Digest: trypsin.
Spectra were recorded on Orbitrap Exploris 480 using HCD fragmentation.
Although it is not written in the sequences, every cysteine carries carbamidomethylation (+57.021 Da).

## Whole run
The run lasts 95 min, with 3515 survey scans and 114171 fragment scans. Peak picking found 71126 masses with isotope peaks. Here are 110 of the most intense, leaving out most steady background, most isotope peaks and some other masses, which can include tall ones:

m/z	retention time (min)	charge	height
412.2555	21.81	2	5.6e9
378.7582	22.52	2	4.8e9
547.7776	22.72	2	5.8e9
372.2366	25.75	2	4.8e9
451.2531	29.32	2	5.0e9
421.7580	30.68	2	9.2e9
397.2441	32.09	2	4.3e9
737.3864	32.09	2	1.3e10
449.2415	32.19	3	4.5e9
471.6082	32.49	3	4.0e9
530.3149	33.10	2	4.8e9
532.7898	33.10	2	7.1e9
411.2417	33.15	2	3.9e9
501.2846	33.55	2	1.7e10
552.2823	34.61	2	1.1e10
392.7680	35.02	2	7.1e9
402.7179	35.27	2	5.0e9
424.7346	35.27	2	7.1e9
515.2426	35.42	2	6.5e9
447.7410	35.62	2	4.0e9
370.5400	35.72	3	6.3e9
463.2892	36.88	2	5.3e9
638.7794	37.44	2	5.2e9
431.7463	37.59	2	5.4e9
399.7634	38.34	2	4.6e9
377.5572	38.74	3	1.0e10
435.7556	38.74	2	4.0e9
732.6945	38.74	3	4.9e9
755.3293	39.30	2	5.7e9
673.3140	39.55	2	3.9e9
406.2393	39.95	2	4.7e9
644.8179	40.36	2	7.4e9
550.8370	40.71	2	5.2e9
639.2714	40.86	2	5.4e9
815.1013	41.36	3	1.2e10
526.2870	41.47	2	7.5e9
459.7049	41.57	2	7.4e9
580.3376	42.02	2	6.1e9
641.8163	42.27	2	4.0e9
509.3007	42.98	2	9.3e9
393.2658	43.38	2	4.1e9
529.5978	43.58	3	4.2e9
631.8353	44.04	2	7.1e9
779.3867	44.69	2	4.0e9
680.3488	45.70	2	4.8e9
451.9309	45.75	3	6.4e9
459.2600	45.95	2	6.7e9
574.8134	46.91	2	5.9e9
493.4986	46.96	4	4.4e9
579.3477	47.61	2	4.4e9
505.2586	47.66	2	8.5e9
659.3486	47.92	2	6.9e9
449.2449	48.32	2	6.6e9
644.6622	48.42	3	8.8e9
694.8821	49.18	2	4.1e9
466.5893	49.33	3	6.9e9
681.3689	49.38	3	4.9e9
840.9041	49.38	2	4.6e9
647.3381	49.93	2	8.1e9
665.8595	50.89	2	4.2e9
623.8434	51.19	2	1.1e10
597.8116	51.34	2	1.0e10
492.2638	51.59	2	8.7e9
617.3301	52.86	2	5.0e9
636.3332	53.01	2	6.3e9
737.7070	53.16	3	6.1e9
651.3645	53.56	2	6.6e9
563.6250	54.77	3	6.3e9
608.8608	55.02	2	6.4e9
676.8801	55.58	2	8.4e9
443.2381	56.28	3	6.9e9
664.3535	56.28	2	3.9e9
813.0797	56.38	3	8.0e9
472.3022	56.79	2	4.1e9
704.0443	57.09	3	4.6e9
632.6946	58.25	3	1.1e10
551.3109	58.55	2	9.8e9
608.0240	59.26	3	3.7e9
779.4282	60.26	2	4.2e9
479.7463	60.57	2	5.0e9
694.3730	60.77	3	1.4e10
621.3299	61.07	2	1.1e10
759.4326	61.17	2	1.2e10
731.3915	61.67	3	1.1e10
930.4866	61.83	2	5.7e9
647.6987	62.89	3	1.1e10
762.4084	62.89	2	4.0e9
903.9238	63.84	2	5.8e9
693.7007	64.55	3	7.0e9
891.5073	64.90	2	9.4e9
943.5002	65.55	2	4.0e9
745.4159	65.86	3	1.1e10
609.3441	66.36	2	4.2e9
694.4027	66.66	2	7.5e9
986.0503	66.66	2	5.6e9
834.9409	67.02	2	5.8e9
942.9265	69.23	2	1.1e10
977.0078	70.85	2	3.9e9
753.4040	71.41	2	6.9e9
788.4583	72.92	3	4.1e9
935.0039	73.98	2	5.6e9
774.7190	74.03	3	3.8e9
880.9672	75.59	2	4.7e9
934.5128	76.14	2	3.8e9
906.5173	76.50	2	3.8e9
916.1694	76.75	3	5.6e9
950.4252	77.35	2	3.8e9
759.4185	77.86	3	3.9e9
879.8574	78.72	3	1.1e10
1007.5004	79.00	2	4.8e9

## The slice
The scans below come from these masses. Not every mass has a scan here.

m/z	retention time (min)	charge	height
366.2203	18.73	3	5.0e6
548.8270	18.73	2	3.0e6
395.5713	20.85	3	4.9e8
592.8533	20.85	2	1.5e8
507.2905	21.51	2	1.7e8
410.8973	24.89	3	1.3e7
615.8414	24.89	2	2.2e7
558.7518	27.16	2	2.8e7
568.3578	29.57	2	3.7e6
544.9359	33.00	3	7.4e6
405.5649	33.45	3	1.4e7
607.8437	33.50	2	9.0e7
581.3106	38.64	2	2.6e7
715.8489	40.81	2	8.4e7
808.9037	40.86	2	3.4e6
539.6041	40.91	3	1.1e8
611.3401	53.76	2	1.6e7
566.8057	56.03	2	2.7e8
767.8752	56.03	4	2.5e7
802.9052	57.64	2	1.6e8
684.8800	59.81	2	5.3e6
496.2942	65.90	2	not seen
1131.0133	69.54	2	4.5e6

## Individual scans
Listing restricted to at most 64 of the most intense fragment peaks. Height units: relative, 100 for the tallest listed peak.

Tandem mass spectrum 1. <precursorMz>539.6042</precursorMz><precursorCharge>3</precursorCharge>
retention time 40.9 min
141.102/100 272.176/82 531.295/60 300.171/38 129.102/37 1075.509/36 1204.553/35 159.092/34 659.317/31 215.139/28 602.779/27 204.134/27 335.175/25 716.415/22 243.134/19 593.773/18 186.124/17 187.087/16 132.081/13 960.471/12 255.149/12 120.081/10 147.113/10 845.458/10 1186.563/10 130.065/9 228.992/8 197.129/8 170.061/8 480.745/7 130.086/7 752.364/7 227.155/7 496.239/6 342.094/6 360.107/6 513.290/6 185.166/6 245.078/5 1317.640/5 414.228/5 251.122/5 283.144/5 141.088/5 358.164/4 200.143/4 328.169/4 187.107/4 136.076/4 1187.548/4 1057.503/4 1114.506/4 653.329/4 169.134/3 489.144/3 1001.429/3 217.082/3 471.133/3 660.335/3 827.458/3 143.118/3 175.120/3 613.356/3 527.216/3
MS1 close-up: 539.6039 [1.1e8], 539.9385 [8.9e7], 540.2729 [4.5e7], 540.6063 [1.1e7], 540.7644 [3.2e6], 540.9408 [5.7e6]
Peptide: IWIEDDEGKPVMGK [99%]
Assigned peaks:
141.102/100(n/a) 272.176/82(a2) 531.295/60(y5) 300.171/38(b2) 129.102/37(y1-18) 1075.509/36(y10) 1204.553/35(y11) 159.092/34(Imm-W) 659.317/31(y12^2) 215.139/28(internal IE-28) 602.779/27(y11^2) 204.134/27(y2) 335.175/25(y3) 716.415/22(y7) 243.134/19(internal IE) 593.773/18(y11-18^2) 186.124/17(y2-18) 187.087/16(n/a) 132.081/13(n/a) 960.471/12(n/a) 255.149/12(n/a) 120.081/10(n/a) 147.113/10(y1) 845.458/10(y8) 1186.563/10(n/a) 130.065/9(n/a) 228.992/8(n/a) 197.129/8(internal PV) 170.061/8(n/a) 480.745/7(y9^2) 130.086/7(y1-17) 752.364/7(y13^2) 227.155/7(n/a) 496.239/6(n/a) 342.094/6(n/a) 360.107/6(n/a) 513.290/6(n/a) 185.166/6(n/a) 245.078/5(internal ED) 1317.640/5(y12) 414.228/5(y8-18^2) 251.122/5(n/a) 283.144/5(n/a) 141.088/5(n/a) 358.164/4(internal IED) 200.143/4(n/a) 328.169/4(internal PVM) 187.107/4(y2-17) 136.076/4(n/a) 1187.548/4(n/a) 1057.503/4(y10-18) 1114.506/4(n/a) 653.329/4(n/a) 169.134/3(internal PV-28) 489.144/3(internal EDDE) 1001.429/3(n/a) 217.082/3(internal ED-28) 471.133/3(n/a) 660.335/3(n/a) 827.458/3(n/a) 143.118/3(n/a) 175.120/3(n/a) 613.356/3(n/a) 527.216/3(n/a)

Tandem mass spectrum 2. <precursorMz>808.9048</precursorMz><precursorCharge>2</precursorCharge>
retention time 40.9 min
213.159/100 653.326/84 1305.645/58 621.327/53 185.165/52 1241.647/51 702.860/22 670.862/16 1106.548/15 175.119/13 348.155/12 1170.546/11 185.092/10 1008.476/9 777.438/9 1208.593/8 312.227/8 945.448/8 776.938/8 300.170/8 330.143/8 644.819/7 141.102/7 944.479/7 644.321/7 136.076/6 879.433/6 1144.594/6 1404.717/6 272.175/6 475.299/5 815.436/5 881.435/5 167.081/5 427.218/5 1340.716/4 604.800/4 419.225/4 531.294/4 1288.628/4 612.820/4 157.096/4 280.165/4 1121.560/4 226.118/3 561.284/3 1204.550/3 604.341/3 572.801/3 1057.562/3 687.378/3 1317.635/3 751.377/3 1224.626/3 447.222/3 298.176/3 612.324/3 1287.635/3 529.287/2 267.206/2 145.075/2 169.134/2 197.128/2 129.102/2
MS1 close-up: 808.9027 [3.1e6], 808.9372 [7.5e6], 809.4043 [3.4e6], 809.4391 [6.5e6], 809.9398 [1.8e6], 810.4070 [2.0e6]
Same neutral mass as scan 1, at another charge and at about the same time. Recurring here: that scan's b2, y5, y11 and y12.
Peptide: IWIEDDEGKPVMGK [60%]
Assigned peaks:
213.159/100(n/a) 653.326/84(n/a) 1305.645/58(n/a) 621.327/53(n/a) 185.165/52(n/a) 1241.647/51(n/a) 702.860/22(n/a) 670.862/16(n/a) 1106.548/15(n/a) 175.119/13(n/a) 348.155/12(n/a) 1170.546/11(n/a) 185.092/10(n/a) 1008.476/9(n/a) 777.438/9(n/a) 1208.593/8(n/a) 312.227/8(n/a) 945.448/8(n/a) 776.938/8(n/a) 300.170/8(b2) 330.143/8(n/a) 644.819/7(n/a) 141.102/7(n/a) 944.479/7(n/a) 644.321/7(n/a) 136.076/6(n/a) 879.433/6(n/a) 1144.594/6(n/a) 1404.717/6(n/a) 272.175/6(a2) 475.299/5(n/a) 815.436/5(n/a) 881.435/5(n/a) 167.081/5(n/a) 427.218/5(n/a) 1340.716/4(n/a) 604.800/4(n/a) 419.225/4(n/a) 531.294/4(y5) 1288.628/4(n/a) 612.820/4(n/a) 157.096/4(n/a) 280.165/4(n/a) 1121.560/4(n/a) 226.118/3(n/a) 561.284/3(n/a) 1204.550/3(y11) 604.341/3(n/a) 572.801/3(n/a) 1057.562/3(n/a) 687.378/3(n/a) 1317.635/3(y12) 751.377/3(n/a) 1224.626/3(n/a) 447.222/3(n/a) 298.176/3(n/a) 612.324/3(n/a) 1287.635/3(n/a) 529.287/2(n/a) 267.206/2(n/a) 145.075/2(n/a) 169.134/2(n/a) 197.128/2(n/a) 129.102/2(y1-18)

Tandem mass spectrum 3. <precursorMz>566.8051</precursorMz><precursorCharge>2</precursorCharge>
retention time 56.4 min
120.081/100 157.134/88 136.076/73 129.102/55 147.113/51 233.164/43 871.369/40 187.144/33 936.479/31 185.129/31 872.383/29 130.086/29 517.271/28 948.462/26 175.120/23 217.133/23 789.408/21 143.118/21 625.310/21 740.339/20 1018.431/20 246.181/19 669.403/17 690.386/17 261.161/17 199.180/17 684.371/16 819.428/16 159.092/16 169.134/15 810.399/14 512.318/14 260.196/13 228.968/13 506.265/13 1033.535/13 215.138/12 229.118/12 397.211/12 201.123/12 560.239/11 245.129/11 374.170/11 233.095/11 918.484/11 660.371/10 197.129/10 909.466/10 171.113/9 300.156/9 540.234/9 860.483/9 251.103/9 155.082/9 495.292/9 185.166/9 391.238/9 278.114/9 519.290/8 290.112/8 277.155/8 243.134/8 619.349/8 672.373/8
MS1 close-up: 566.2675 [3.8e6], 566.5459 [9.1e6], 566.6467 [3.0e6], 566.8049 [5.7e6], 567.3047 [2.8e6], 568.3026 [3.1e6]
Peptide: VPFEWVEVK [99%]
Assigned peaks:
120.081/100(Imm-F) 157.134/88(n/a) 136.076/73(n/a) 129.102/55(y1-18) 147.113/51(y1) 233.164/43(n/a) 871.369/40(n/a) 187.144/33(n/a) 936.479/31(y7) 185.129/31(n/a) 872.383/29(n/a) 130.086/29(y1-17) 517.271/28(y8^2) 948.462/26(n/a) 175.120/23(n/a) 217.133/23(n/a) 789.408/21(y6) 143.118/21(n/a) 625.310/21(n/a) 740.339/20(n/a) 1018.431/20(n/a) 246.181/19(y2) 669.403/17(n/a) 690.386/17(n/a) 261.161/17(n/a) 199.180/17(n/a) 684.371/16(n/a) 819.428/16(n/a) 159.092/16(Imm-W) 169.134/15(a2) 810.399/14(n/a) 512.318/14(n/a) 260.196/13(n/a) 228.968/13(n/a) 506.265/13(n/a) 1033.535/13(y8) 215.138/12(n/a) 229.118/12(n/a) 397.211/12(n/a) 201.123/12(n/a) 560.239/11(n/a) 245.129/11(n/a) 374.170/11(internal PFE) 233.095/11(n/a) 918.484/11(n/a) 660.371/10(y5) 197.129/10(b2) 909.466/10(n/a) 171.113/9(n/a) 300.156/9(n/a) 540.234/9(n/a) 860.483/9(n/a) 251.103/9(n/a) 155.082/9(n/a) 495.292/9(n/a) 185.166/9(n/a) 391.238/9(n/a) 278.114/9(n/a) 519.290/8(n/a) 290.112/8(n/a) 277.155/8(n/a) 243.134/8(n/a) 619.349/8(n/a) 672.373/8(n/a)
Further peaks fit a co-eluting peptide: KFPGLEVLGSYYVAEDGKYK/4 at m/z 566.55, with 495.292 (y4), 672.373 (b6), 810.399 (y7), 909.466 (y8)

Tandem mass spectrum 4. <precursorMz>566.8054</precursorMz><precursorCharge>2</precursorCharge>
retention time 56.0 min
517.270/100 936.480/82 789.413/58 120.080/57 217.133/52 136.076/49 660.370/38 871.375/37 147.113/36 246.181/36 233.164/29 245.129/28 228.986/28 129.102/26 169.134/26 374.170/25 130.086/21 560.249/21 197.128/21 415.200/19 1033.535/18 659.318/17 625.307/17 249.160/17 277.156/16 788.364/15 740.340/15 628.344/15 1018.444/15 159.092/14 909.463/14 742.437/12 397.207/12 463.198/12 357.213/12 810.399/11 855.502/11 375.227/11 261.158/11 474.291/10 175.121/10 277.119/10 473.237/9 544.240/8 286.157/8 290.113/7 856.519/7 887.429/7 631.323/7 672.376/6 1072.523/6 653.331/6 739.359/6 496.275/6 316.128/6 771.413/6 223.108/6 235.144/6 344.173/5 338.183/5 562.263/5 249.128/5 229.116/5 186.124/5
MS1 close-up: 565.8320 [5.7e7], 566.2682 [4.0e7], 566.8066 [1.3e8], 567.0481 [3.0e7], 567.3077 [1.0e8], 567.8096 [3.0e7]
Same precursor as scan 3 and at about the same time. Recurring here: scan 3's b2, y1, y2, y5, y6, y7, y8 and y8^2.
Peptide: VPFEWVEVK [99%]
Assigned peaks:
517.270/100(y8^2) 936.480/82(y7) 789.413/58(y6) 120.080/57(Imm-F) 217.133/52(internal PF-28) 136.076/49(n/a) 660.370/38(y5) 871.375/37(n/a) 147.113/36(y1) 246.181/36(y2) 233.164/29(n/a) 245.129/28(internal PF) 228.986/28(n/a) 129.102/26(y1-18) 169.134/26(a2) 374.170/25(internal PFE) 130.086/21(y1-17) 560.249/21(internal PFEW) 197.128/21(b2) 415.200/19(internal EWV) 1033.535/18(y8) 659.318/17(b5) 625.307/17(n/a) 249.160/17(n/a) 277.156/16(n/a) 788.364/15(internal PFEWVE) 740.340/15(n/a) 628.344/15(n/a) 1018.444/15(n/a) 159.092/14(Imm-W) 909.463/14(n/a) 742.437/12(n/a) 397.207/12(n/a) 463.198/12(internal FEW) 357.213/12(y3-18) 810.399/11(n/a) 855.502/11(n/a) 375.227/11(y3) 261.158/11(n/a) 474.291/10(y4) 175.121/10(n/a) 277.119/10(internal FE) 473.237/9(b4) 544.240/8(internal EWVE) 286.157/8(internal WV) 290.113/7(n/a) 856.519/7(n/a) 887.429/7(b7) 631.323/7(a5) 672.376/6(n/a) 1072.523/6(n/a) 653.331/6(n/a) 739.359/6(n/a) 496.275/6(n/a) 316.128/6(internal EW) 771.413/6(n/a) 223.108/6(n/a) 235.144/6(n/a) 344.173/5(n/a) 338.183/5(n/a) 562.263/5(internal FEWV) 249.128/5(n/a) 229.116/5(internal VE) 186.124/5(n/a)
Further peaks fit a co-eluting peptide: KFPGLEVLGSYYVAEDGKYK/4 at m/z 566.55, with 739.359 (y6), 810.399 (y7), 909.463 (y8), 1072.523 (y9)

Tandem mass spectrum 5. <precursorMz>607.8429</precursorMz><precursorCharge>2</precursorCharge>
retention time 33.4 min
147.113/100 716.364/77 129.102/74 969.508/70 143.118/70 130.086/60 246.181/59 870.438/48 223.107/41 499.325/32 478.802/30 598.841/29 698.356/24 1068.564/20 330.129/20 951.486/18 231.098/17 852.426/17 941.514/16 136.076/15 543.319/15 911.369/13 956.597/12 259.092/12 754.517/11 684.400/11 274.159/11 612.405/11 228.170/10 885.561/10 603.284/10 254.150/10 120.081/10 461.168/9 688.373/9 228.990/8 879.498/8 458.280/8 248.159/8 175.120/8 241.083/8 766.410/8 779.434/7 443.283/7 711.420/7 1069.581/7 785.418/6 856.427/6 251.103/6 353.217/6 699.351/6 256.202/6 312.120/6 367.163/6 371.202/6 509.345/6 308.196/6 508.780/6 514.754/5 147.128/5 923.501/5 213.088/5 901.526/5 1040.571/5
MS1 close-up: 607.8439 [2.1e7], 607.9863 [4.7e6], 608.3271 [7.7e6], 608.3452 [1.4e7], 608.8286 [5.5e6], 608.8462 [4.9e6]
Peptide: EEAMK[Methyl]IPGVVK [90%]
Assigned peaks:
147.113/100(y1) 716.364/77(b6) 129.102/74(y1-18) 969.508/70(b9) 143.118/70(n/a) 130.086/60(y1-17) 246.181/59(y2) 870.438/48(b8) 223.107/41(n/a) 499.325/32(y5) 478.802/30(y9^2) 598.841/29(precursor-18^2) 698.356/24(b6-18) 1068.564/20(b10) 330.129/20(b3) 951.486/18(b9-18) 231.098/17(a2) 852.426/17(b8-18) 941.514/16(a9) 136.076/15(n/a) 543.319/15(y10^2) 911.369/13(n/a) 956.597/12(y9) 259.092/12(b2) 754.517/11(y7) 684.400/11(n/a) 274.159/11(internal MK[Methyl]) 612.405/11(y6) 228.170/10(y2-18) 885.561/10(y8) 603.284/10(b5) 254.150/10(internal PGV) 120.081/10(n/a) 461.168/9(b4) 688.373/9(a6) 228.990/8(n/a) 879.498/8(n/a) 458.280/8(internal AMK[Methyl]I) 248.159/8(n/a) 175.120/8(n/a) 241.083/8(b2-18) 766.410/8(n/a) 779.434/7(n/a) 443.283/7(y8^2) 711.420/7(n/a) 1069.581/7(n/a) 785.418/6(n/a) 856.427/6(n/a) 251.103/6(n/a) 353.217/6(internal PGVV) 699.351/6(n/a) 256.202/6(internal K[Methyl]I) 312.120/6(b3-18) 367.163/6(n/a) 371.202/6(n/a) 509.345/6(n/a) 308.196/6(n/a) 508.780/6(n/a) 514.754/5(n/a) 147.128/5(n/a) 923.501/5(n/a) 213.088/5(n/a) 901.526/5(n/a) 1040.571/5(n/a)

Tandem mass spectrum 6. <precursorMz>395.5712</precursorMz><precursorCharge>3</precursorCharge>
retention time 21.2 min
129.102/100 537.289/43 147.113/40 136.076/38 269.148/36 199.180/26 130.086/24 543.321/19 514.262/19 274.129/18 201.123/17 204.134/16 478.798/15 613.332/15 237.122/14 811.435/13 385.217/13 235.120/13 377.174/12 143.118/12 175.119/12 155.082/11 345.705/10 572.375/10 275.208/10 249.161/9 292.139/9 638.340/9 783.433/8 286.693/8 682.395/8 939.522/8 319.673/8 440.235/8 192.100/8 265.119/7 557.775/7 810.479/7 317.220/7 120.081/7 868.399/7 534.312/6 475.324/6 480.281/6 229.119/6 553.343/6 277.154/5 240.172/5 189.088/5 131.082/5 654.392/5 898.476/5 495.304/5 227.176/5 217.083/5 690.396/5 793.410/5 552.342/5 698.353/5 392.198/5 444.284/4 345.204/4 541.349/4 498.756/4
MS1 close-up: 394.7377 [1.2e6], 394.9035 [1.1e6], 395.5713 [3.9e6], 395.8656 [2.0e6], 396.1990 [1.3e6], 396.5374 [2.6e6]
Peptide: VEIRDPSLKK [99%]
Assigned peaks:
129.102/100(y1-18) 537.289/43(n/a) 147.113/40(y1) 136.076/38(n/a) 269.148/36(n/a) 199.180/26(n/a) 130.086/24(y1-17) 543.321/19(y9^2) 514.262/19(internal EIRD) 274.129/18(n/a) 201.123/17(a2) 204.134/16(n/a) 478.798/15(y8^2) 613.332/15(b5) 237.122/14(n/a) 811.435/13(n/a) 385.217/13(internal IRD) 235.120/13(n/a) 377.174/12(n/a) 143.118/12(n/a) 175.119/12(n/a) 155.082/11(n/a) 345.705/10(n/a) 572.375/10(y5) 275.208/10(y2) 249.161/9(n/a) 292.139/9(n/a) 638.340/9(n/a) 783.433/8(n/a) 286.693/8(y5^2) 682.395/8(n/a) 939.522/8(n/a) 319.673/8(n/a) 440.235/8(n/a) 192.100/8(n/a) 265.119/7(n/a) 557.775/7(n/a) 810.479/7(n/a) 317.220/7(n/a) 120.081/7(n/a) 868.399/7(n/a) 534.312/6(y9-18^2) 475.324/6(y4) 480.281/6(n/a) 229.119/6(b2) 553.343/6(n/a) 277.154/5(n/a) 240.172/5(n/a) 189.088/5(n/a) 131.082/5(n/a) 654.392/5(n/a) 898.476/5(n/a) 495.304/5(n/a) 227.176/5(n/a) 217.083/5(n/a) 690.396/5(n/a) 793.410/5(n/a) 552.342/5(n/a) 698.353/5(n/a) 392.198/5(n/a) 444.284/4(n/a) 345.204/4(n/a) 541.349/4(n/a) 498.756/4(n/a)

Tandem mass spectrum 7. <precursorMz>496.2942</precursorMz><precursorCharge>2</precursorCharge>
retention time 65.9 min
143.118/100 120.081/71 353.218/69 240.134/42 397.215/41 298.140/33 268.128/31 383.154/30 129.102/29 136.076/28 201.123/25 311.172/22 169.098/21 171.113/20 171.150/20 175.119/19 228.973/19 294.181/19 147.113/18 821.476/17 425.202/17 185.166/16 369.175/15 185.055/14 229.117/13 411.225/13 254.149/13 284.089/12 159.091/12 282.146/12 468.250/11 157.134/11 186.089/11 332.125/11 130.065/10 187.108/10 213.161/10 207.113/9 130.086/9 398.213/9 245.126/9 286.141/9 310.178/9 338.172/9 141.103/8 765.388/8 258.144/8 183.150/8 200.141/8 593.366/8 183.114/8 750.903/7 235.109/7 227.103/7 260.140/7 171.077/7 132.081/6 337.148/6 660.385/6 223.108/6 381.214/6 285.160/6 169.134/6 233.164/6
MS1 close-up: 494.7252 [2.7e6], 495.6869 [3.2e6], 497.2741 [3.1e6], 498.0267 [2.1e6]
Peptide: GIDISLVFK [98%]
Assigned peaks:
143.118/100(a2) 120.081/71(Imm-F) 353.218/69(n/a) 240.134/42(n/a) 397.215/41(n/a) 298.140/33(n/a) 268.128/31(b3-18) 383.154/30(n/a) 129.102/29(y1-18) 136.076/28(n/a) 201.123/25(n/a) 311.172/22(n/a) 169.098/21(n/a) 171.113/20(b2) 171.150/20(n/a) 175.119/19(n/a) 228.973/19(n/a) 294.181/19(y2) 147.113/18(y1) 821.476/17(y7) 425.202/17(n/a) 185.166/16(n/a) 369.175/15(n/a) 185.055/14(n/a) 229.117/13(n/a) 411.225/13(n/a) 254.149/13(n/a) 284.089/12(n/a) 159.091/12(n/a) 282.146/12(n/a) 468.250/11(b5-18) 157.134/11(n/a) 186.089/11(n/a) 332.125/11(n/a) 130.065/10(n/a) 187.108/10(n/a) 213.161/10(n/a) 207.113/9(n/a) 130.086/9(y1-17) 398.213/9(n/a) 245.126/9(n/a) 286.141/9(b3) 310.178/9(n/a) 338.172/9(n/a) 141.103/8(n/a) 765.388/8(n/a) 258.144/8(a3) 183.150/8(n/a) 200.141/8(n/a) 593.366/8(y5) 183.114/8(n/a) 750.903/7(n/a) 235.109/7(n/a) 227.103/7(n/a) 260.140/7(n/a) 171.077/7(n/a) 132.081/6(n/a) 337.148/6(n/a) 660.385/6(n/a) 223.108/6(n/a) 381.214/6(b4-18) 285.160/6(n/a) 169.134/6(n/a) 233.164/6(n/a)

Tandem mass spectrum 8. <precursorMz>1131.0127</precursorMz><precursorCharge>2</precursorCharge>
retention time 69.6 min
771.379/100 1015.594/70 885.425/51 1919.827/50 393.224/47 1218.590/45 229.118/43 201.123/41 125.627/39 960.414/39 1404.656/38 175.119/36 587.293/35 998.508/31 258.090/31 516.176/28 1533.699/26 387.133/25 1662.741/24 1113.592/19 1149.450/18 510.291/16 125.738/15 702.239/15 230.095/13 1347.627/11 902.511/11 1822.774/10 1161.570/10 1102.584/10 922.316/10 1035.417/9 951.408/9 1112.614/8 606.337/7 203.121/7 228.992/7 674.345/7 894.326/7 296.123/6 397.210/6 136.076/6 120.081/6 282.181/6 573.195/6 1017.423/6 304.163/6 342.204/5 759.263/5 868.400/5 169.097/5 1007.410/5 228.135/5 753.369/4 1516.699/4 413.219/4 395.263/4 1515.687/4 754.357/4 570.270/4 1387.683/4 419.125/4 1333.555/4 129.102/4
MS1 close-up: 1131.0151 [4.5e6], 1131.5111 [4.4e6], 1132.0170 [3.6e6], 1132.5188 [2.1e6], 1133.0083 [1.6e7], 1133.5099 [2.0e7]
Peptide: DLLPCEEGEGYLNPSPWER [99%]
Assigned peaks:
771.379/100(y6) 1015.594/70(n/a) 885.425/51(y7) 1919.827/50(y16) 393.224/47(n/a) 1218.590/45(y10) 229.118/43(b2) 201.123/41(a2) 125.627/39(n/a) 960.414/39(y16^2) 1404.656/38(y12) 175.119/36(y1) 587.293/35(y4) 998.508/31(y8) 258.090/31(internal PC) 516.176/28(internal PCEE) 1533.699/26(y13) 387.133/25(internal PCE) 1662.741/24(y14) 1113.592/19(n/a) 1149.450/18(n/a) 510.291/16(n/a) 125.738/15(n/a) 702.239/15(internal PCEEGE) 230.095/13(internal PC-28) 1347.627/11(y11) 902.511/11(n/a) 1822.774/10(y15) 1161.570/10(y9) 1102.584/10(n/a) 922.316/10(n/a) 1035.417/9(n/a) 951.408/9(y16-18^2) 1112.614/8(n/a) 606.337/7(n/a) 203.121/7(n/a) 228.992/7(n/a) 674.345/7(n/a) 894.326/7(n/a) 296.123/6(n/a) 397.210/6(n/a) 136.076/6(Imm-Y) 120.081/6(n/a) 282.181/6(n/a) 573.195/6(internal PCEEG) 1017.423/6(n/a) 304.163/6(y2) 342.204/5(b3) 759.263/5(n/a) 868.400/5(y7-17) 169.097/5(n/a) 1007.410/5(n/a) 228.135/5(internal LN) 753.369/4(y6-18) 1516.699/4(y13-18 M+1) 413.219/4(n/a) 395.263/4(n/a) 1515.687/4(y13-18) 754.357/4(y6-17) 570.270/4(y4-17) 1387.683/4(n/a) 419.125/4(internal CEE) 1333.555/4(n/a) 129.102/4(n/a)

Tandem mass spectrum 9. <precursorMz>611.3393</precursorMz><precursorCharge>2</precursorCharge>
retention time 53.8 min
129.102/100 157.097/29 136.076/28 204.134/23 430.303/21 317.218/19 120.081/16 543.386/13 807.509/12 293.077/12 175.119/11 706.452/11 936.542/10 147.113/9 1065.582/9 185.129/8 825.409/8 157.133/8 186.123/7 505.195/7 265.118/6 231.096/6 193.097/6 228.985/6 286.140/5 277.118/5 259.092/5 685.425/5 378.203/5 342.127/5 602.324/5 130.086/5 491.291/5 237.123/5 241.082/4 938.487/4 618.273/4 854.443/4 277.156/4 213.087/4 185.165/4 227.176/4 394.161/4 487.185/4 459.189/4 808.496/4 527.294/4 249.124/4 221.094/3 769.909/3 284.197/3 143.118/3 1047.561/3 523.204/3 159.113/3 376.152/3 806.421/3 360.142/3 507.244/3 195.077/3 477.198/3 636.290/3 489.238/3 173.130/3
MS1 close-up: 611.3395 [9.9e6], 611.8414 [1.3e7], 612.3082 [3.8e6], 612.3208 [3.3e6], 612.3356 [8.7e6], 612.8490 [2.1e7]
Peptide: GVEETYILLGK [99%]
Assigned peaks:
129.102/100(a2) 157.097/29(b2) 136.076/28(Imm-Y) 204.134/23(y2) 430.303/21(y4) 317.218/19(y3) 120.081/16(n/a) 543.386/13(y5) 807.509/12(n/a) 293.077/12(n/a) 175.119/11(n/a) 706.452/11(y6) 936.542/10(y8) 147.113/9(y1) 1065.582/9(y9) 185.129/8(n/a) 825.409/8(n/a) 157.133/8(n/a) 186.123/7(y2-18) 505.195/7(n/a) 265.118/6(internal TY) 231.096/6(internal ET) 193.097/6(n/a) 228.985/6(n/a) 286.140/5(b3) 277.118/5(n/a) 259.092/5(internal EE) 685.425/5(n/a) 378.203/5(internal TYI) 342.127/5(internal EET-18) 602.324/5(n/a) 130.086/5(y1-17) 491.291/5(internal TYIL) 237.123/5(internal TY-28) 241.082/4(internal EE-18) 938.487/4(n/a) 618.273/4(n/a) 854.443/4(n/a) 277.156/4(internal YI) 213.087/4(internal ET-18) 185.165/4(n/a) 227.176/4(internal IL) 394.161/4(internal ETY) 487.185/4(n/a) 459.189/4(n/a) 808.496/4(n/a) 527.294/4(n/a) 249.124/4(n/a) 221.094/3(n/a) 769.909/3(n/a) 284.197/3(internal LLG) 143.118/3(n/a) 1047.561/3(n/a) 523.204/3(internal EETY) 159.113/3(n/a) 376.152/3(internal ETY-18) 806.421/3(n/a) 360.142/3(internal EET) 507.244/3(internal ETYI) 195.077/3(n/a) 477.198/3(n/a) 636.290/3(n/a) 489.238/3(n/a) 173.130/3(n/a)

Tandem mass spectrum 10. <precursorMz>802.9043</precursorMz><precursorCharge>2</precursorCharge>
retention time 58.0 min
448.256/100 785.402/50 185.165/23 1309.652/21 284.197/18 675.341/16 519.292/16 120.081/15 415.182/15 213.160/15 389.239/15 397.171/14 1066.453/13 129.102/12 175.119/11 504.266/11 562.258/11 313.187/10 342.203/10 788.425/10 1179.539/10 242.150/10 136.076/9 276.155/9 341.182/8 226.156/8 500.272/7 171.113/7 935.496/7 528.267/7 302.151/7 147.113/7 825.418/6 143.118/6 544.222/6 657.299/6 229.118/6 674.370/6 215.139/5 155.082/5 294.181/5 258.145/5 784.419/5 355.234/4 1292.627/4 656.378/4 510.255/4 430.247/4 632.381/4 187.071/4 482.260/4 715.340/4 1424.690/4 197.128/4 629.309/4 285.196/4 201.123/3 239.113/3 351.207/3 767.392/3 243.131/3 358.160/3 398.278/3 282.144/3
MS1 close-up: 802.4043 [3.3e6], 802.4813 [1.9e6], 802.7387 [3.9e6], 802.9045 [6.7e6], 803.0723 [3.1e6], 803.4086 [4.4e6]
Peptide: GLAAIIGEDSLSDTDK [90%]
Assigned peaks:
448.256/100(n/a) 785.402/50(n/a) 185.165/23(n/a) 1309.652/21(n/a) 284.197/18(n/a) 675.341/16(n/a) 519.292/16(n/a) 120.081/15(n/a) 415.182/15(n/a) 213.160/15(n/a) 389.239/15(n/a) 397.171/14(n/a) 1066.453/13(y10) 129.102/12(y1-18) 175.119/11(n/a) 504.266/11(n/a) 562.258/11(n/a) 313.187/10(b4) 342.203/10(n/a) 788.425/10(n/a) 1179.539/10(y11) 242.150/10(b3) 136.076/9(n/a) 276.155/9(n/a) 341.182/8(n/a) 226.156/8(n/a) 500.272/7(n/a) 171.113/7(b2) 935.496/7(n/a) 528.267/7(n/a) 302.151/7(n/a) 147.113/7(y1) 825.418/6(n/a) 143.118/6(a2) 544.222/6(n/a) 657.299/6(n/a) 229.118/6(n/a) 674.370/6(n/a) 215.139/5(n/a) 155.082/5(n/a) 294.181/5(n/a) 258.145/5(n/a) 784.419/5(n/a) 355.234/4(n/a) 1292.627/4(y12) 656.378/4(n/a) 510.255/4(n/a) 430.247/4(n/a) 632.381/4(n/a) 187.071/4(n/a) 482.260/4(n/a) 715.340/4(n/a) 1424.690/4(n/a) 197.128/4(n/a) 629.309/4(n/a) 285.196/4(n/a) 201.123/3(n/a) 239.113/3(n/a) 351.207/3(n/a) 767.392/3(n/a) 243.131/3(n/a) 358.160/3(n/a) 398.278/3(n/a) 282.144/3(n/a)

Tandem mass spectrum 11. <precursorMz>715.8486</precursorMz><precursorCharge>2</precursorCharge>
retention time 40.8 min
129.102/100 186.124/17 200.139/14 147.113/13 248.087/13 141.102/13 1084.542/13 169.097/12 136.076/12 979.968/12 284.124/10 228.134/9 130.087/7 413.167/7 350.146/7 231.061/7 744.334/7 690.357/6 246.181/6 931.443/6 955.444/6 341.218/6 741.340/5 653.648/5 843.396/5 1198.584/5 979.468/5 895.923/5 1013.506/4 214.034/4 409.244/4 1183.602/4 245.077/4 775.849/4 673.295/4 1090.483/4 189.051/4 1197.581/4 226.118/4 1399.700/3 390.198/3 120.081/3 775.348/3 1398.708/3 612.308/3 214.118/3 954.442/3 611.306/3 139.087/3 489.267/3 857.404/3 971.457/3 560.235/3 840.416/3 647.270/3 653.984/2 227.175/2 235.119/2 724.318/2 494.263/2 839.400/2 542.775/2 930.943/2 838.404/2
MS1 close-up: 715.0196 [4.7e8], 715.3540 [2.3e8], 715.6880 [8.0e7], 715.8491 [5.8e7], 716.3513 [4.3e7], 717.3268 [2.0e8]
Peptide: NLLPHDPPEAVND [99%]
Assigned peaks:
129.102/100(n/a) 186.124/17(n/a) 200.139/14(a2) 147.113/13(n/a) 248.087/13(y2) 141.102/13(n/a) 1084.542/13(b10) 169.097/12(n/a) 136.076/12(n/a) 979.968/12(n/a) 284.124/10(n/a) 228.134/9(b2) 130.087/7(n/a) 413.167/7(n/a) 350.146/7(internal PHD) 231.061/7(y2-17) 744.334/7(n/a) 690.357/6(b6) 246.181/6(n/a) 931.443/6(n/a) 955.444/6(n/a) 341.218/6(b3) 741.340/5(y7) 653.648/5(n/a) 843.396/5(n/a) 1198.584/5(n/a) 979.468/5(n/a) 895.923/5(n/a) 1013.506/4(b9) 214.034/4(n/a) 409.244/4(n/a) 1183.602/4(b11) 245.077/4(n/a) 775.849/4(n/a) 673.295/4(internal PHDPPE) 1090.483/4(y10) 189.051/4(n/a) 1197.581/4(n/a) 226.118/4(n/a) 1399.700/3(n/a) 390.198/3(n/a) 120.081/3(n/a) 775.348/3(n/a) 1398.708/3(n/a) 612.308/3(n/a) 214.118/3(n/a) 954.442/3(n/a) 611.306/3(n/a) 139.087/3(n/a) 489.267/3(n/a) 857.404/3(n/a) 971.457/3(n/a) 560.235/3(n/a) 840.416/3(n/a) 647.270/3(n/a) 653.984/2(n/a) 227.175/2(n/a) 235.119/2(n/a) 724.318/2(y7-17) 494.263/2(internal PPEAV) 839.400/2(n/a) 542.775/2(b10^2) 930.943/2(n/a) 838.404/2(n/a)

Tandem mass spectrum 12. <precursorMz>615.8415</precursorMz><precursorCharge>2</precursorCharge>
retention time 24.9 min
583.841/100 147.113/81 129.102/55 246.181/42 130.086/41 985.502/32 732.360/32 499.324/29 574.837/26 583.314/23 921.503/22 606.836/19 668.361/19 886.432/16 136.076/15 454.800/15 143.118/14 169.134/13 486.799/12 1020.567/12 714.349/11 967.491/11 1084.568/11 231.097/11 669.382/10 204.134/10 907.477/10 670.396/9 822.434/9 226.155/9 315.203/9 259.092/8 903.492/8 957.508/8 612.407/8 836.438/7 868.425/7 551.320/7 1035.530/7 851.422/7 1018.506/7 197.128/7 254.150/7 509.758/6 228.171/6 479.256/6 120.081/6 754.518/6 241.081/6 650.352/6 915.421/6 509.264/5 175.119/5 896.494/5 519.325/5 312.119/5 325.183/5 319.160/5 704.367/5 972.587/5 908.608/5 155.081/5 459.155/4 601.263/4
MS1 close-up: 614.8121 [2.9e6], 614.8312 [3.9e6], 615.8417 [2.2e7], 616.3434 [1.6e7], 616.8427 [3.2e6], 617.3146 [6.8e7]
Compared with scan 5, the neutral mass is about 16.00 Da heavier. Recurring here: that scan's b2, y1, y2, y5, y6 and y7. Moved by the same mass: that scan's b6 to 732.360, b8 to 886.432, b9 to 985.502, b10 to 1084.568, y9 to 972.587.
Peptide: EEAM[Oxidation]K[Methyl]IPGVVK [90%]
Assigned peaks:
583.841/100(precursor-64^2) 147.113/81(y1) 129.102/55(y1-18) 246.181/42(y2) 130.086/41(y1-17) 985.502/32(b9) 732.360/32(b6) 499.324/29(y5) 574.837/26(n/a) 583.314/23(n/a) 921.503/22(b9-64) 606.836/19(precursor-18^2) 668.361/19(b6-64) 886.432/16(b8) 136.076/15(n/a) 454.800/15(y9-64^2) 143.118/14(n/a) 169.134/13(n/a) 486.799/12(y9^2) 1020.567/12(b10-64) 714.349/11(b6-18) 967.491/11(b9-18) 1084.568/11(b10) 231.097/11(a2) 669.382/10(n/a) 204.134/10(n/a) 907.477/10(n/a) 670.396/9(n/a) 822.434/9(b8-64) 226.155/9(n/a) 315.203/9(n/a) 259.092/8(b2) 903.492/8(n/a) 957.508/8(a9) 612.407/8(y6) 836.438/7(n/a) 868.425/7(b8-18) 551.320/7(y10^2) 1035.530/7(n/a) 851.422/7(n/a) 1018.506/7(n/a) 197.128/7(n/a) 254.150/7(internal PGV) 509.758/6(n/a) 228.171/6(y2-18) 479.256/6(n/a) 120.081/6(n/a) 754.518/6(y7) 241.081/6(b2-18) 650.352/6(n/a) 915.421/6(n/a) 509.264/5(n/a) 175.119/5(n/a) 896.494/5(n/a) 519.325/5(n/a) 312.119/5(b3-18) 325.183/5(n/a) 319.160/5(n/a) 704.367/5(a6) 972.587/5(y9) 908.608/5(n/a) 155.081/5(internal PG) 459.155/4(b4-18) 601.263/4(b5-18)

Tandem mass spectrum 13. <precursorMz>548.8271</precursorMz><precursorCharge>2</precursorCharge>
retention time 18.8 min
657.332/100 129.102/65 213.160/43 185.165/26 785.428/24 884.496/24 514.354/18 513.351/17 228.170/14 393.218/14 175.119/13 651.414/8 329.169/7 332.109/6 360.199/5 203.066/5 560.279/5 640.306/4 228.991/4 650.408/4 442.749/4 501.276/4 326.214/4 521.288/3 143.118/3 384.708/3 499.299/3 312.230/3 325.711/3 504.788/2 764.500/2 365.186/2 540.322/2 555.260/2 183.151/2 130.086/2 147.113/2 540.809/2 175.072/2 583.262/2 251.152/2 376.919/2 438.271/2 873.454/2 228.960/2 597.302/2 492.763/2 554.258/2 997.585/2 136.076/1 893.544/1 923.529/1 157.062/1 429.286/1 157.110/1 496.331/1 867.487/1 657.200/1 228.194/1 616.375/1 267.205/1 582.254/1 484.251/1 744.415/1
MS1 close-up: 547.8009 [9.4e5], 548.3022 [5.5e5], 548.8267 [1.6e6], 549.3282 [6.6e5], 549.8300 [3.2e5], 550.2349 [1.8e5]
Peptide: VIVKPAEGQR [99%]
Assigned peaks:
657.332/100(y6) 129.102/65(n/a) 213.160/43(b2) 185.165/26(a2) 785.428/24(y7) 884.496/24(y8) 514.354/18(n/a) 513.351/17(n/a) 228.170/14(internal VK) 393.218/14(y7^2) 175.119/13(y1) 651.414/8(n/a) 329.169/7(y6^2) 332.109/6(n/a) 360.199/5(y3) 203.066/5(n/a) 560.279/5(y5) 640.306/4(y6-17) 228.991/4(n/a) 650.408/4(n/a) 442.749/4(y8^2) 501.276/4(n/a) 326.214/4(n/a) 521.288/3(n/a) 143.118/3(n/a) 384.708/3(y7-17^2) 499.299/3(y9^2) 312.230/3(b3) 325.711/3(n/a) 504.788/2(n/a) 764.500/2(n/a) 365.186/2(n/a) 540.322/2(n/a) 555.260/2(n/a) 183.151/2(n/a) 130.086/2(n/a) 147.113/2(n/a) 540.809/2(n/a) 175.072/2(n/a) 583.262/2(n/a) 251.152/2(n/a) 376.919/2(n/a) 438.271/2(n/a) 873.454/2(n/a) 228.960/2(n/a) 597.302/2(n/a) 492.763/2(n/a) 554.258/2(n/a) 997.585/2(y9) 136.076/1(n/a) 893.544/1(n/a) 923.529/1(n/a) 157.062/1(n/a) 429.286/1(n/a) 157.110/1(y1-18) 496.331/1(n/a) 867.487/1(n/a) 657.200/1(n/a) 228.194/1(n/a) 616.375/1(n/a) 267.205/1(n/a) 582.254/1(n/a) 484.251/1(n/a) 744.415/1(n/a)

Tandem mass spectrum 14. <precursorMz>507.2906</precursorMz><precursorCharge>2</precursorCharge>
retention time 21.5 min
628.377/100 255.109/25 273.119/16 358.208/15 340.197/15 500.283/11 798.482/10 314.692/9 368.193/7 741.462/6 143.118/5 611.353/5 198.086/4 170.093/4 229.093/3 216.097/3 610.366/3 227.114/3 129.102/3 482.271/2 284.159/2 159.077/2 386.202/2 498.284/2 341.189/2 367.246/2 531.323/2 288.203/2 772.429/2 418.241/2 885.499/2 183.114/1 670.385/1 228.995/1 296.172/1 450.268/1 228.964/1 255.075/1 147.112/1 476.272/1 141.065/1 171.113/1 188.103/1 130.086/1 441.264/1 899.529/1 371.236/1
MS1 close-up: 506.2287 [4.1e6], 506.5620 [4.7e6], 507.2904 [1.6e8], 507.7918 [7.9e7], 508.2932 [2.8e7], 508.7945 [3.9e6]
Peptide: GGTGIPLRDK [99%]
Assigned peaks:
628.377/100(y5) 255.109/25(b4-18) 273.119/16(b4) 358.208/15(a5) 340.197/15(n/a) 500.283/11(n/a) 798.482/10(y7) 314.692/9(y5^2) 368.193/7(b5-18) 741.462/6(y6) 143.118/5(internal GI-28) 611.353/5(y5-17) 198.086/4(b3-18) 170.093/4(n/a) 229.093/3(n/a) 216.097/3(b3) 610.366/3(y5-18) 227.114/3(n/a) 129.102/3(y1-18) 482.271/2(internal PLRD) 284.159/2(n/a) 159.077/2(internal GT) 386.202/2(b5) 498.284/2(precursor-18^2) 341.189/2(n/a) 367.246/2(internal PLR) 531.323/2(y4) 288.203/2(n/a) 772.429/2(n/a) 418.241/2(y3) 885.499/2(n/a) 183.114/1(n/a) 670.385/1(n/a) 228.995/1(n/a) 296.172/1(n/a) 450.268/1(y8^2) 228.964/1(n/a) 255.075/1(n/a) 147.112/1(y1) 476.272/1(n/a) 141.065/1(internal GT-18) 171.113/1(internal GI) 188.103/1(a3) 130.086/1(y1-17) 441.264/1(y8-18^2) 899.529/1(y8) 371.236/1(y6^2)

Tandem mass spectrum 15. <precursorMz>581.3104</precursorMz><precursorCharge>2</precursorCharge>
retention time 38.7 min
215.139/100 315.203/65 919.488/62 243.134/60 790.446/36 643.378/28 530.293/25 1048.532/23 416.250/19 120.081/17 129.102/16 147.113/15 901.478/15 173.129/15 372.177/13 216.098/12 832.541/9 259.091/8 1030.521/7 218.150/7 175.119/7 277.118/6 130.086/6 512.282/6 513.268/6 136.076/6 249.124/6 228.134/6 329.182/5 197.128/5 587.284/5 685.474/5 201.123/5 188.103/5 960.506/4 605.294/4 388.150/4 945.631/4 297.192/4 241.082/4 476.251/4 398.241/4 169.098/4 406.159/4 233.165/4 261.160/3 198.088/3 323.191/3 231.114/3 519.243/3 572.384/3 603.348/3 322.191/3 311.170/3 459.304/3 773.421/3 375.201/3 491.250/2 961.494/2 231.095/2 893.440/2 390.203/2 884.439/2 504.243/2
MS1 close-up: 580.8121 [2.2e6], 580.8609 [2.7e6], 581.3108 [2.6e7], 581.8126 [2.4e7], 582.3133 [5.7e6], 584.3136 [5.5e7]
Peptide: LEEFLNTPAK [99%]
Assigned peaks:
215.139/100(a2) 315.203/65(y3) 919.488/62(y8) 243.134/60(b2) 790.446/36(y7) 643.378/28(y6) 530.293/25(y5) 1048.532/23(y9) 416.250/19(y4) 120.081/17(Imm-F) 129.102/16(y1-18) 147.113/15(y1) 901.478/15(y8-18) 173.129/15(n/a) 372.177/13(b3) 216.098/12(internal NT) 832.541/9(n/a) 259.091/8(internal EE) 1030.521/7(y9-18) 218.150/7(y2) 175.119/7(n/a) 277.118/6(internal EF) 130.086/6(y1-17) 512.282/6(y5-18) 513.268/6(y5-17) 136.076/6(n/a) 249.124/6(internal EF-28) 228.134/6(internal LN) 329.182/5(internal LNT) 197.128/5(n/a) 587.284/5(n/a) 685.474/5(n/a) 201.123/5(y2-17) 188.103/5(internal NT-28) 960.506/4(n/a) 605.294/4(n/a) 388.150/4(internal EEF-18) 945.631/4(n/a) 297.192/4(y3-18) 241.082/4(internal EE-18) 476.251/4(internal FLNT) 398.241/4(y4-18) 169.098/4(internal PA) 406.159/4(internal EEF) 233.165/4(internal FL-28) 261.160/3(internal FL) 198.088/3(internal NT-18) 323.191/3(n/a) 231.114/3(n/a) 519.243/3(b4) 572.384/3(n/a) 603.348/3(n/a) 322.191/3(y6^2) 311.170/3(internal LNT-18) 459.304/3(n/a) 773.421/3(y7-17) 375.201/3(internal FLN) 491.250/2(a4) 961.494/2(n/a) 231.095/2(internal EE-28) 893.440/2(n/a) 390.203/2(internal EFL) 884.439/2(n/a) 504.243/2(internal EFLN)

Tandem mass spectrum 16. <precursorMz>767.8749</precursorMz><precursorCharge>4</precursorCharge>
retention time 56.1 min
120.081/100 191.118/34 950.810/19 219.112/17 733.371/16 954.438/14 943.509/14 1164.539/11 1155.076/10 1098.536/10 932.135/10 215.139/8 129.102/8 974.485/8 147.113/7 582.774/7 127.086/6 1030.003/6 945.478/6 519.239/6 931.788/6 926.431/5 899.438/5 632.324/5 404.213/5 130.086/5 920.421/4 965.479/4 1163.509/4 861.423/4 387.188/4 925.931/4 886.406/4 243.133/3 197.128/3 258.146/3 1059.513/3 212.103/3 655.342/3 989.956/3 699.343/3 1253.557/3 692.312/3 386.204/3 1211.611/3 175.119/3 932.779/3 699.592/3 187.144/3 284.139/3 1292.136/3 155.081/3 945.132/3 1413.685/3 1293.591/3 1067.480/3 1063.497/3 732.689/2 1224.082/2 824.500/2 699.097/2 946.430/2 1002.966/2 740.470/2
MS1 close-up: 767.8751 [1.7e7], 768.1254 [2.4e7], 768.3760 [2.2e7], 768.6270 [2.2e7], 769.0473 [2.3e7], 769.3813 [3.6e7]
Peptide: unidentified

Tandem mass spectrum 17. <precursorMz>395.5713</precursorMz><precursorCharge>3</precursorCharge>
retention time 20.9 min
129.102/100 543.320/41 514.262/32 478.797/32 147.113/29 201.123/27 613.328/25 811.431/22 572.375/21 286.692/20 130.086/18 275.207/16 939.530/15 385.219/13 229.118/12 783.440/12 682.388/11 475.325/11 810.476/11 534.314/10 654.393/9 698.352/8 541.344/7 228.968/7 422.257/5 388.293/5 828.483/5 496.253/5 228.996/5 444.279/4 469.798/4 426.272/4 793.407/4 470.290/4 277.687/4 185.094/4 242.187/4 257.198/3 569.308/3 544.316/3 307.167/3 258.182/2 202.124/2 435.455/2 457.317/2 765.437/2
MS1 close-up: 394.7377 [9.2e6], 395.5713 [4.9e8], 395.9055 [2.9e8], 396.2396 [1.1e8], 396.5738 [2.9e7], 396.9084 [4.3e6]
Same precursor as scan 6 and at about the same time. Recurring here: scan 6's b5, y1, y2, y4, y5, y5^2, y8^2 and y9^2.
Peptide: VEIRDPSLKK [99%]
Assigned peaks:
129.102/100(y1-18) 543.320/41(y9^2) 514.262/32(internal EIRD) 478.797/32(y8^2) 147.113/29(y1) 201.123/27(a2) 613.328/25(b5) 811.431/22(n/a) 572.375/21(y5) 286.692/20(y5^2) 130.086/18(y1-17) 275.207/16(y2) 939.530/15(n/a) 385.219/13(internal IRD) 229.118/12(b2) 783.440/12(n/a) 682.388/11(n/a) 475.325/11(y4) 810.476/11(n/a) 534.314/10(y9-18^2) 654.393/9(n/a) 698.352/8(n/a) 541.344/7(n/a) 228.968/7(n/a) 422.257/5(y7^2) 388.293/5(y3) 828.483/5(n/a) 496.253/5(n/a) 228.996/5(n/a) 444.279/4(n/a) 469.798/4(y8-18^2) 426.272/4(internal PSLK) 793.407/4(n/a) 470.290/4(y8-17^2) 277.687/4(y5-18^2) 185.094/4(internal PS) 242.187/4(internal LK) 257.198/3(y2-18) 569.308/3(n/a) 544.316/3(n/a) 307.167/3(b5^2) 258.182/2(y2-17) 202.124/2(n/a) 435.455/2(n/a) 457.317/2(y4-18) 765.437/2(n/a)

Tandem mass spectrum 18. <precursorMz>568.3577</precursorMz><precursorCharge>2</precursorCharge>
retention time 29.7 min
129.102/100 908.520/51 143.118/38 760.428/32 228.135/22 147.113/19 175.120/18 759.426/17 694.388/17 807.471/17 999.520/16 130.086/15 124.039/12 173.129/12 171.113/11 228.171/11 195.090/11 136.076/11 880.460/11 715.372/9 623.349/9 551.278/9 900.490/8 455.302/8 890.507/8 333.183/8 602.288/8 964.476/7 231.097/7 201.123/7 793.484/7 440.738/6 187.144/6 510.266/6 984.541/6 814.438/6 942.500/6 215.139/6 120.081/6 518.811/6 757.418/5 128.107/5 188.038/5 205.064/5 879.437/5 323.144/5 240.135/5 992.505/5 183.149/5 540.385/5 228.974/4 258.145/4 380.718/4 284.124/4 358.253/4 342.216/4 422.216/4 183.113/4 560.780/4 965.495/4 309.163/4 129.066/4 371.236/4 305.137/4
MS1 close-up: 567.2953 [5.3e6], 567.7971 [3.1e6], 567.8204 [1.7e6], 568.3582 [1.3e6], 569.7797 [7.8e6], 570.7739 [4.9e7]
Peptide: ITKALIVSYK [90%]
Assigned peaks:
129.102/100(y1-18) 908.520/51(n/a) 143.118/38(n/a) 760.428/32(n/a) 228.135/22(n/a) 147.113/19(y1) 175.120/18(n/a) 759.426/17(n/a) 694.388/17(n/a) 807.471/17(n/a) 999.520/16(n/a) 130.086/15(y1-17) 124.039/12(n/a) 173.129/12(n/a) 171.113/11(n/a) 228.171/11(n/a) 195.090/11(n/a) 136.076/11(Imm-Y) 880.460/11(n/a) 715.372/9(n/a) 623.349/9(n/a) 551.278/9(n/a) 900.490/8(n/a) 455.302/8(n/a) 890.507/8(n/a) 333.183/8(n/a) 602.288/8(n/a) 964.476/7(n/a) 231.097/7(n/a) 201.123/7(n/a) 793.484/7(y7) 440.738/6(n/a) 187.144/6(a2) 510.266/6(n/a) 984.541/6(n/a) 814.438/6(n/a) 942.500/6(n/a) 215.139/6(b2) 120.081/6(n/a) 518.811/6(n/a) 757.418/5(n/a) 128.107/5(n/a) 188.038/5(n/a) 205.064/5(n/a) 879.437/5(n/a) 323.144/5(n/a) 240.135/5(n/a) 992.505/5(n/a) 183.149/5(n/a) 540.385/5(n/a) 228.974/4(n/a) 258.145/4(n/a) 380.718/4(n/a) 284.124/4(n/a) 358.253/4(n/a) 342.216/4(n/a) 422.216/4(n/a) 183.113/4(n/a) 560.780/4(n/a) 965.495/4(n/a) 309.163/4(n/a) 129.066/4(n/a) 371.236/4(n/a) 305.137/4(n/a)

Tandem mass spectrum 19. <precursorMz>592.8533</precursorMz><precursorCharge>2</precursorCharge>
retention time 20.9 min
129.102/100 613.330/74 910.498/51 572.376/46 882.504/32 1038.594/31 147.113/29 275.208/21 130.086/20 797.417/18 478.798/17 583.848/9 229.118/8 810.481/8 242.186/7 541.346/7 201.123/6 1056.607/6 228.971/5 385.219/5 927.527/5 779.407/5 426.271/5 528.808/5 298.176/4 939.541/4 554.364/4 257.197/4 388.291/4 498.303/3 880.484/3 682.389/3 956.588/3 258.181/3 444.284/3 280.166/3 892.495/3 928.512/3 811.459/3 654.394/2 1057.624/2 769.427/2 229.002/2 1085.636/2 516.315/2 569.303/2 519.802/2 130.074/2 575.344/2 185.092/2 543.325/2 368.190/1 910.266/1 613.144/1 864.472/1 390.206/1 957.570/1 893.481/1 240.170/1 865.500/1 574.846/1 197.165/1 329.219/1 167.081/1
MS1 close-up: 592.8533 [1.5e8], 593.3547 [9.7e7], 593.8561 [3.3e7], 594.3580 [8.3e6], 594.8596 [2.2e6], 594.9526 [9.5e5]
Same neutral mass as scan 17, in a different charge state and at about the same time. Recurring here: that scan's b2, b5, y1, y2, y3, y5 and y8^2.
Peptide: VEIRDPSLKK [95%]
Assigned peaks:
129.102/100(y1-18) 613.330/74(b5) 910.498/51(b8) 572.376/46(y5) 882.504/32(a8) 1038.594/31(b9) 147.113/29(y1) 275.208/21(y2) 130.086/20(y1-17) 797.417/18(b7) 478.798/17(y8^2) 583.848/9(precursor-18^2) 229.118/8(b2) 810.481/8(n/a) 242.186/7(internal LK) 541.346/7(n/a) 201.123/6(a2) 1056.607/6(n/a) 228.971/5(n/a) 385.219/5(internal IRD) 927.527/5(n/a) 779.407/5(b7-18) 426.271/5(internal PSLK) 528.808/5(n/a) 298.176/4(internal PSL) 939.541/4(n/a) 554.364/4(y5-18) 257.197/4(y2-18) 388.291/4(y3) 498.303/3(b4) 880.484/3(n/a) 682.389/3(n/a) 956.588/3(y8) 258.181/3(y2-17) 444.284/3(n/a) 280.166/3(internal PSL-18) 892.495/3(b8-18) 928.512/3(n/a) 811.459/3(n/a) 654.394/2(n/a) 1057.624/2(n/a) 769.427/2(n/a) 229.002/2(n/a) 1085.636/2(y9) 516.315/2(n/a) 569.303/2(n/a) 519.802/2(b9^2) 130.074/2(n/a) 575.344/2(n/a) 185.092/2(internal PS) 543.325/2(n/a) 368.190/1(n/a) 910.266/1(n/a) 613.144/1(n/a) 864.472/1(n/a) 390.206/1(b7-18^2) 957.570/1(n/a) 893.481/1(n/a) 240.170/1(n/a) 865.500/1(n/a) 574.846/1(n/a) 197.165/1(n/a) 329.219/1(internal SLK) 167.081/1(internal PS-18)

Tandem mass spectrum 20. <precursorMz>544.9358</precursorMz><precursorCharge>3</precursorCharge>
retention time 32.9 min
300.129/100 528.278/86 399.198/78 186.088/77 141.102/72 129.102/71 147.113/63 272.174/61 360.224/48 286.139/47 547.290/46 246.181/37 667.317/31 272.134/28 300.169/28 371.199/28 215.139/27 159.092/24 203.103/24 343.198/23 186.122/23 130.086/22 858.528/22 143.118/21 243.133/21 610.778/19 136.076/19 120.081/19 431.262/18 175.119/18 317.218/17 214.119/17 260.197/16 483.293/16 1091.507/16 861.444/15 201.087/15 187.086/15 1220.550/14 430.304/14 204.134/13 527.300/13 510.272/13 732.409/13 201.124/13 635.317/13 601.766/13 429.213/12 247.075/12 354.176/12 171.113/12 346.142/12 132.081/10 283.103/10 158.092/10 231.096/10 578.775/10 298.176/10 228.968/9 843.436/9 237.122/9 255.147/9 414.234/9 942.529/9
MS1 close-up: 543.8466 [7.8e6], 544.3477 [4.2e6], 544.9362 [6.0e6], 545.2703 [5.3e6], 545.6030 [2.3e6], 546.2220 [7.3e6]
Compared with scan 1, this peptide measures about 15.99 Da heavier. Shared peaks include scan 1's b2, y1 and y2. Shifted by that mass: that scan's y5 to 547.290, y7 to 732.409, y8 to 861.444, y10 to 1091.507, y11 to 1220.550.
Peptide: IWIEDDEGKPVM[Oxidation]GK [99%]
Assigned peaks:
300.129/100(n/a) 528.278/86(n/a) 399.198/78(n/a) 186.088/77(n/a) 141.102/72(n/a) 129.102/71(y1-18) 147.113/63(y1) 272.174/61(a2) 360.224/48(n/a) 286.139/47(n/a) 547.290/46(y5) 246.181/37(n/a) 667.317/31(y12^2) 272.134/28(n/a) 300.169/28(b2) 371.199/28(n/a) 215.139/27(n/a) 159.092/24(Imm-W) 203.103/24(n/a) 343.198/23(n/a) 186.122/23(y2-18) 130.086/22(y1-17) 858.528/22(n/a) 143.118/21(n/a) 243.133/21(n/a) 610.778/19(y11^2) 136.076/19(n/a) 120.081/19(n/a) 431.262/18(n/a) 175.119/18(n/a) 317.218/17(n/a) 214.119/17(n/a) 260.197/16(n/a) 483.293/16(y5-64) 1091.507/16(y10) 861.444/15(y8) 201.087/15(n/a) 187.086/15(n/a) 1220.550/14(y11) 430.304/14(n/a) 204.134/13(y2) 527.300/13(n/a) 510.272/13(n/a) 732.409/13(y7) 201.124/13(n/a) 635.317/13(y12-64^2) 601.766/13(y11-18^2) 429.213/12(internal WIE) 247.075/12(n/a) 354.176/12(n/a) 171.113/12(n/a) 346.142/12(n/a) 132.081/10(n/a) 283.103/10(n/a) 158.092/10(n/a) 231.096/10(n/a) 578.775/10(y11-64^2) 298.176/10(n/a) 228.968/9(n/a) 843.436/9(y8-18) 237.122/9(n/a) 255.147/9(n/a) 414.234/9(n/a) 942.529/9(n/a)

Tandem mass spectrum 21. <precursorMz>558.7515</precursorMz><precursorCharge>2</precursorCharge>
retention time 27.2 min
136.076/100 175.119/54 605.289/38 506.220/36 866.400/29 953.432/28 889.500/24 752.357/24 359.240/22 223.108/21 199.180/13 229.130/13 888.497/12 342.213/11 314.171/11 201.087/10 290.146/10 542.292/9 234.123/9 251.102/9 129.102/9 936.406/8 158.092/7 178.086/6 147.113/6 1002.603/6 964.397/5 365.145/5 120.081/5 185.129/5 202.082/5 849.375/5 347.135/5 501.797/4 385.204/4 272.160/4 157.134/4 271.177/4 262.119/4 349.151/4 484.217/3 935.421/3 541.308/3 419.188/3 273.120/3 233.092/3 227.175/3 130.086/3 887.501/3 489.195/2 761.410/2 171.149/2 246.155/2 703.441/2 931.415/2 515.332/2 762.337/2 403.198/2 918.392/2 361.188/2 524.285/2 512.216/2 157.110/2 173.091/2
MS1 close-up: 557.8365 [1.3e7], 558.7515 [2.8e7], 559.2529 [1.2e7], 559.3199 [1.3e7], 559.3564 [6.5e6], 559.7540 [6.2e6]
Peptide: YSNFVSEDR [99%]
Assigned peaks:
136.076/100(Imm-Y) 175.119/54(y1) 605.289/38(y5) 506.220/36(y4) 866.400/29(y7) 953.432/28(y8) 889.500/24(n/a) 752.357/24(y6) 359.240/22(n/a) 223.108/21(a2) 199.180/13(n/a) 229.130/13(n/a) 888.497/12(n/a) 342.213/11(n/a) 314.171/11(n/a) 201.087/10(n/a) 290.146/10(y2) 542.292/9(n/a) 234.123/9(internal NF-28) 251.102/9(b2) 129.102/9(n/a) 936.406/8(y8-17) 158.092/7(y1-17) 178.086/6(n/a) 147.113/6(n/a) 1002.603/6(n/a) 964.397/5(n/a) 365.145/5(b3) 120.081/5(Imm-F) 185.129/5(n/a) 202.082/5(internal SN) 849.375/5(y7-17) 347.135/5(b3-18) 501.797/4(n/a) 385.204/4(n/a) 272.160/4(n/a) 157.134/4(n/a) 271.177/4(n/a) 262.119/4(internal NF) 349.151/4(internal SNF) 484.217/3(a4) 935.421/3(y8-18) 541.308/3(n/a) 419.188/3(y3) 273.120/3(y2-17) 233.092/3(b2-18) 227.175/3(n/a) 130.086/3(n/a) 887.501/3(n/a) 489.195/2(y4-17) 761.410/2(n/a) 171.149/2(n/a) 246.155/2(n/a) 703.441/2(n/a) 931.415/2(n/a) 515.332/2(n/a) 762.337/2(n/a) 403.198/2(n/a) 918.392/2(n/a) 361.188/2(internal NFV) 524.285/2(n/a) 512.216/2(b4) 157.110/2(y1-18) 173.091/2(n/a)

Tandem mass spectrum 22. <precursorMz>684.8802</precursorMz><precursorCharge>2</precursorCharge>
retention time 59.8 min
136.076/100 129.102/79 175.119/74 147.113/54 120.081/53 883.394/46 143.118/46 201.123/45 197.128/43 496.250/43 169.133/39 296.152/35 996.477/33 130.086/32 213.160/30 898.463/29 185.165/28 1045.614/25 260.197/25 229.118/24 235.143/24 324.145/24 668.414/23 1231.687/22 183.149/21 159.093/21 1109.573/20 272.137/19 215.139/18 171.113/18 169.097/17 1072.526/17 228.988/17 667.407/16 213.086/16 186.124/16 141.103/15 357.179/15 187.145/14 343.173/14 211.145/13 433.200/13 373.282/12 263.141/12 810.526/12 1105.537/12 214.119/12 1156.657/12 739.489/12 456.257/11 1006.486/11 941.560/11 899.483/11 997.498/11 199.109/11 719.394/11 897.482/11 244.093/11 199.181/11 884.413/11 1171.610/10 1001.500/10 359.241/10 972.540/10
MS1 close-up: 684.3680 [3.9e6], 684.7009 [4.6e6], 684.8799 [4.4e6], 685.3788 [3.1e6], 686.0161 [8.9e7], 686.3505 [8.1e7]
Peptide: HWDTITEILIK [99%]
Assigned peaks:
136.076/100(n/a) 129.102/79(y1-18) 175.119/74(n/a) 147.113/54(y1) 120.081/53(n/a) 883.394/46(b7) 143.118/46(n/a) 201.123/45(n/a) 197.128/43(n/a) 496.250/43(n/a) 169.133/39(n/a) 296.152/35(a2) 996.477/33(b8) 130.086/32(y1-17) 213.160/30(n/a) 898.463/29(n/a) 185.165/28(n/a) 1045.614/25(y9) 260.197/25(y2) 229.118/24(n/a) 235.143/24(n/a) 324.145/24(b2) 668.414/23(n/a) 1231.687/22(y10) 183.149/21(n/a) 159.093/21(Imm-W) 1109.573/20(n/a) 272.137/19(n/a) 215.139/18(n/a) 171.113/18(n/a) 169.097/17(n/a) 1072.526/17(n/a) 228.988/17(n/a) 667.407/16(n/a) 213.086/16(n/a) 186.124/16(n/a) 141.103/15(n/a) 357.179/15(n/a) 187.145/14(n/a) 343.173/14(n/a) 211.145/13(n/a) 433.200/13(b7-18^2) 373.282/12(y3) 263.141/12(n/a) 810.526/12(n/a) 1105.537/12(n/a) 214.119/12(n/a) 1156.657/12(n/a) 739.489/12(n/a) 456.257/11(n/a) 1006.486/11(n/a) 941.560/11(n/a) 899.483/11(n/a) 997.498/11(n/a) 199.109/11(n/a) 719.394/11(n/a) 897.482/11(n/a) 244.093/11(n/a) 199.181/11(n/a) 884.413/11(n/a) 1171.610/10(n/a) 1001.500/10(n/a) 359.241/10(n/a) 972.540/10(n/a)

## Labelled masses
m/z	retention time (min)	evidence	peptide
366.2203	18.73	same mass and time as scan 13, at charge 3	VIVKPAEGQR
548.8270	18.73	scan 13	VIVKPAEGQR
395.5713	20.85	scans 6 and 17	VEIRDPSLKK
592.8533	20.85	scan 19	VEIRDPSLKK
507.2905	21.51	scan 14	GGTGIPLRDK
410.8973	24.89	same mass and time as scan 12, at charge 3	EEAM[Oxidation]K[Methyl]IPGVVK
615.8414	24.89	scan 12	EEAM[Oxidation]K[Methyl]IPGVVK
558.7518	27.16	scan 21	YSNFVSEDR
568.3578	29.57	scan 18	ITKALIVSYK
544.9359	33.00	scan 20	IWIEDDEGKPVM[Oxidation]GK
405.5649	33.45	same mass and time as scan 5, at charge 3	EEAMK[Methyl]IPGVVK
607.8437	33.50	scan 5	EEAMK[Methyl]IPGVVK
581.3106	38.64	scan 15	LEEFLNTPAK
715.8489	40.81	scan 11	NLLPHDPPEAVND
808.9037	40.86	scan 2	IWIEDDEGKPVMGK (uncertain)
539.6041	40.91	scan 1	IWIEDDEGKPVMGK
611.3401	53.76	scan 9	GVEETYILLGK
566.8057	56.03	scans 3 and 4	VPFEWVEVK
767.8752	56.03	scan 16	unknown
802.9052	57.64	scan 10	GLAAIIGEDSLSDTDK
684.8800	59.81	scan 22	HWDTITEILIK
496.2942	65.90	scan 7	GIDISLVFK
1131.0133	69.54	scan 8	DLLPCEEGEGYLNPSPWER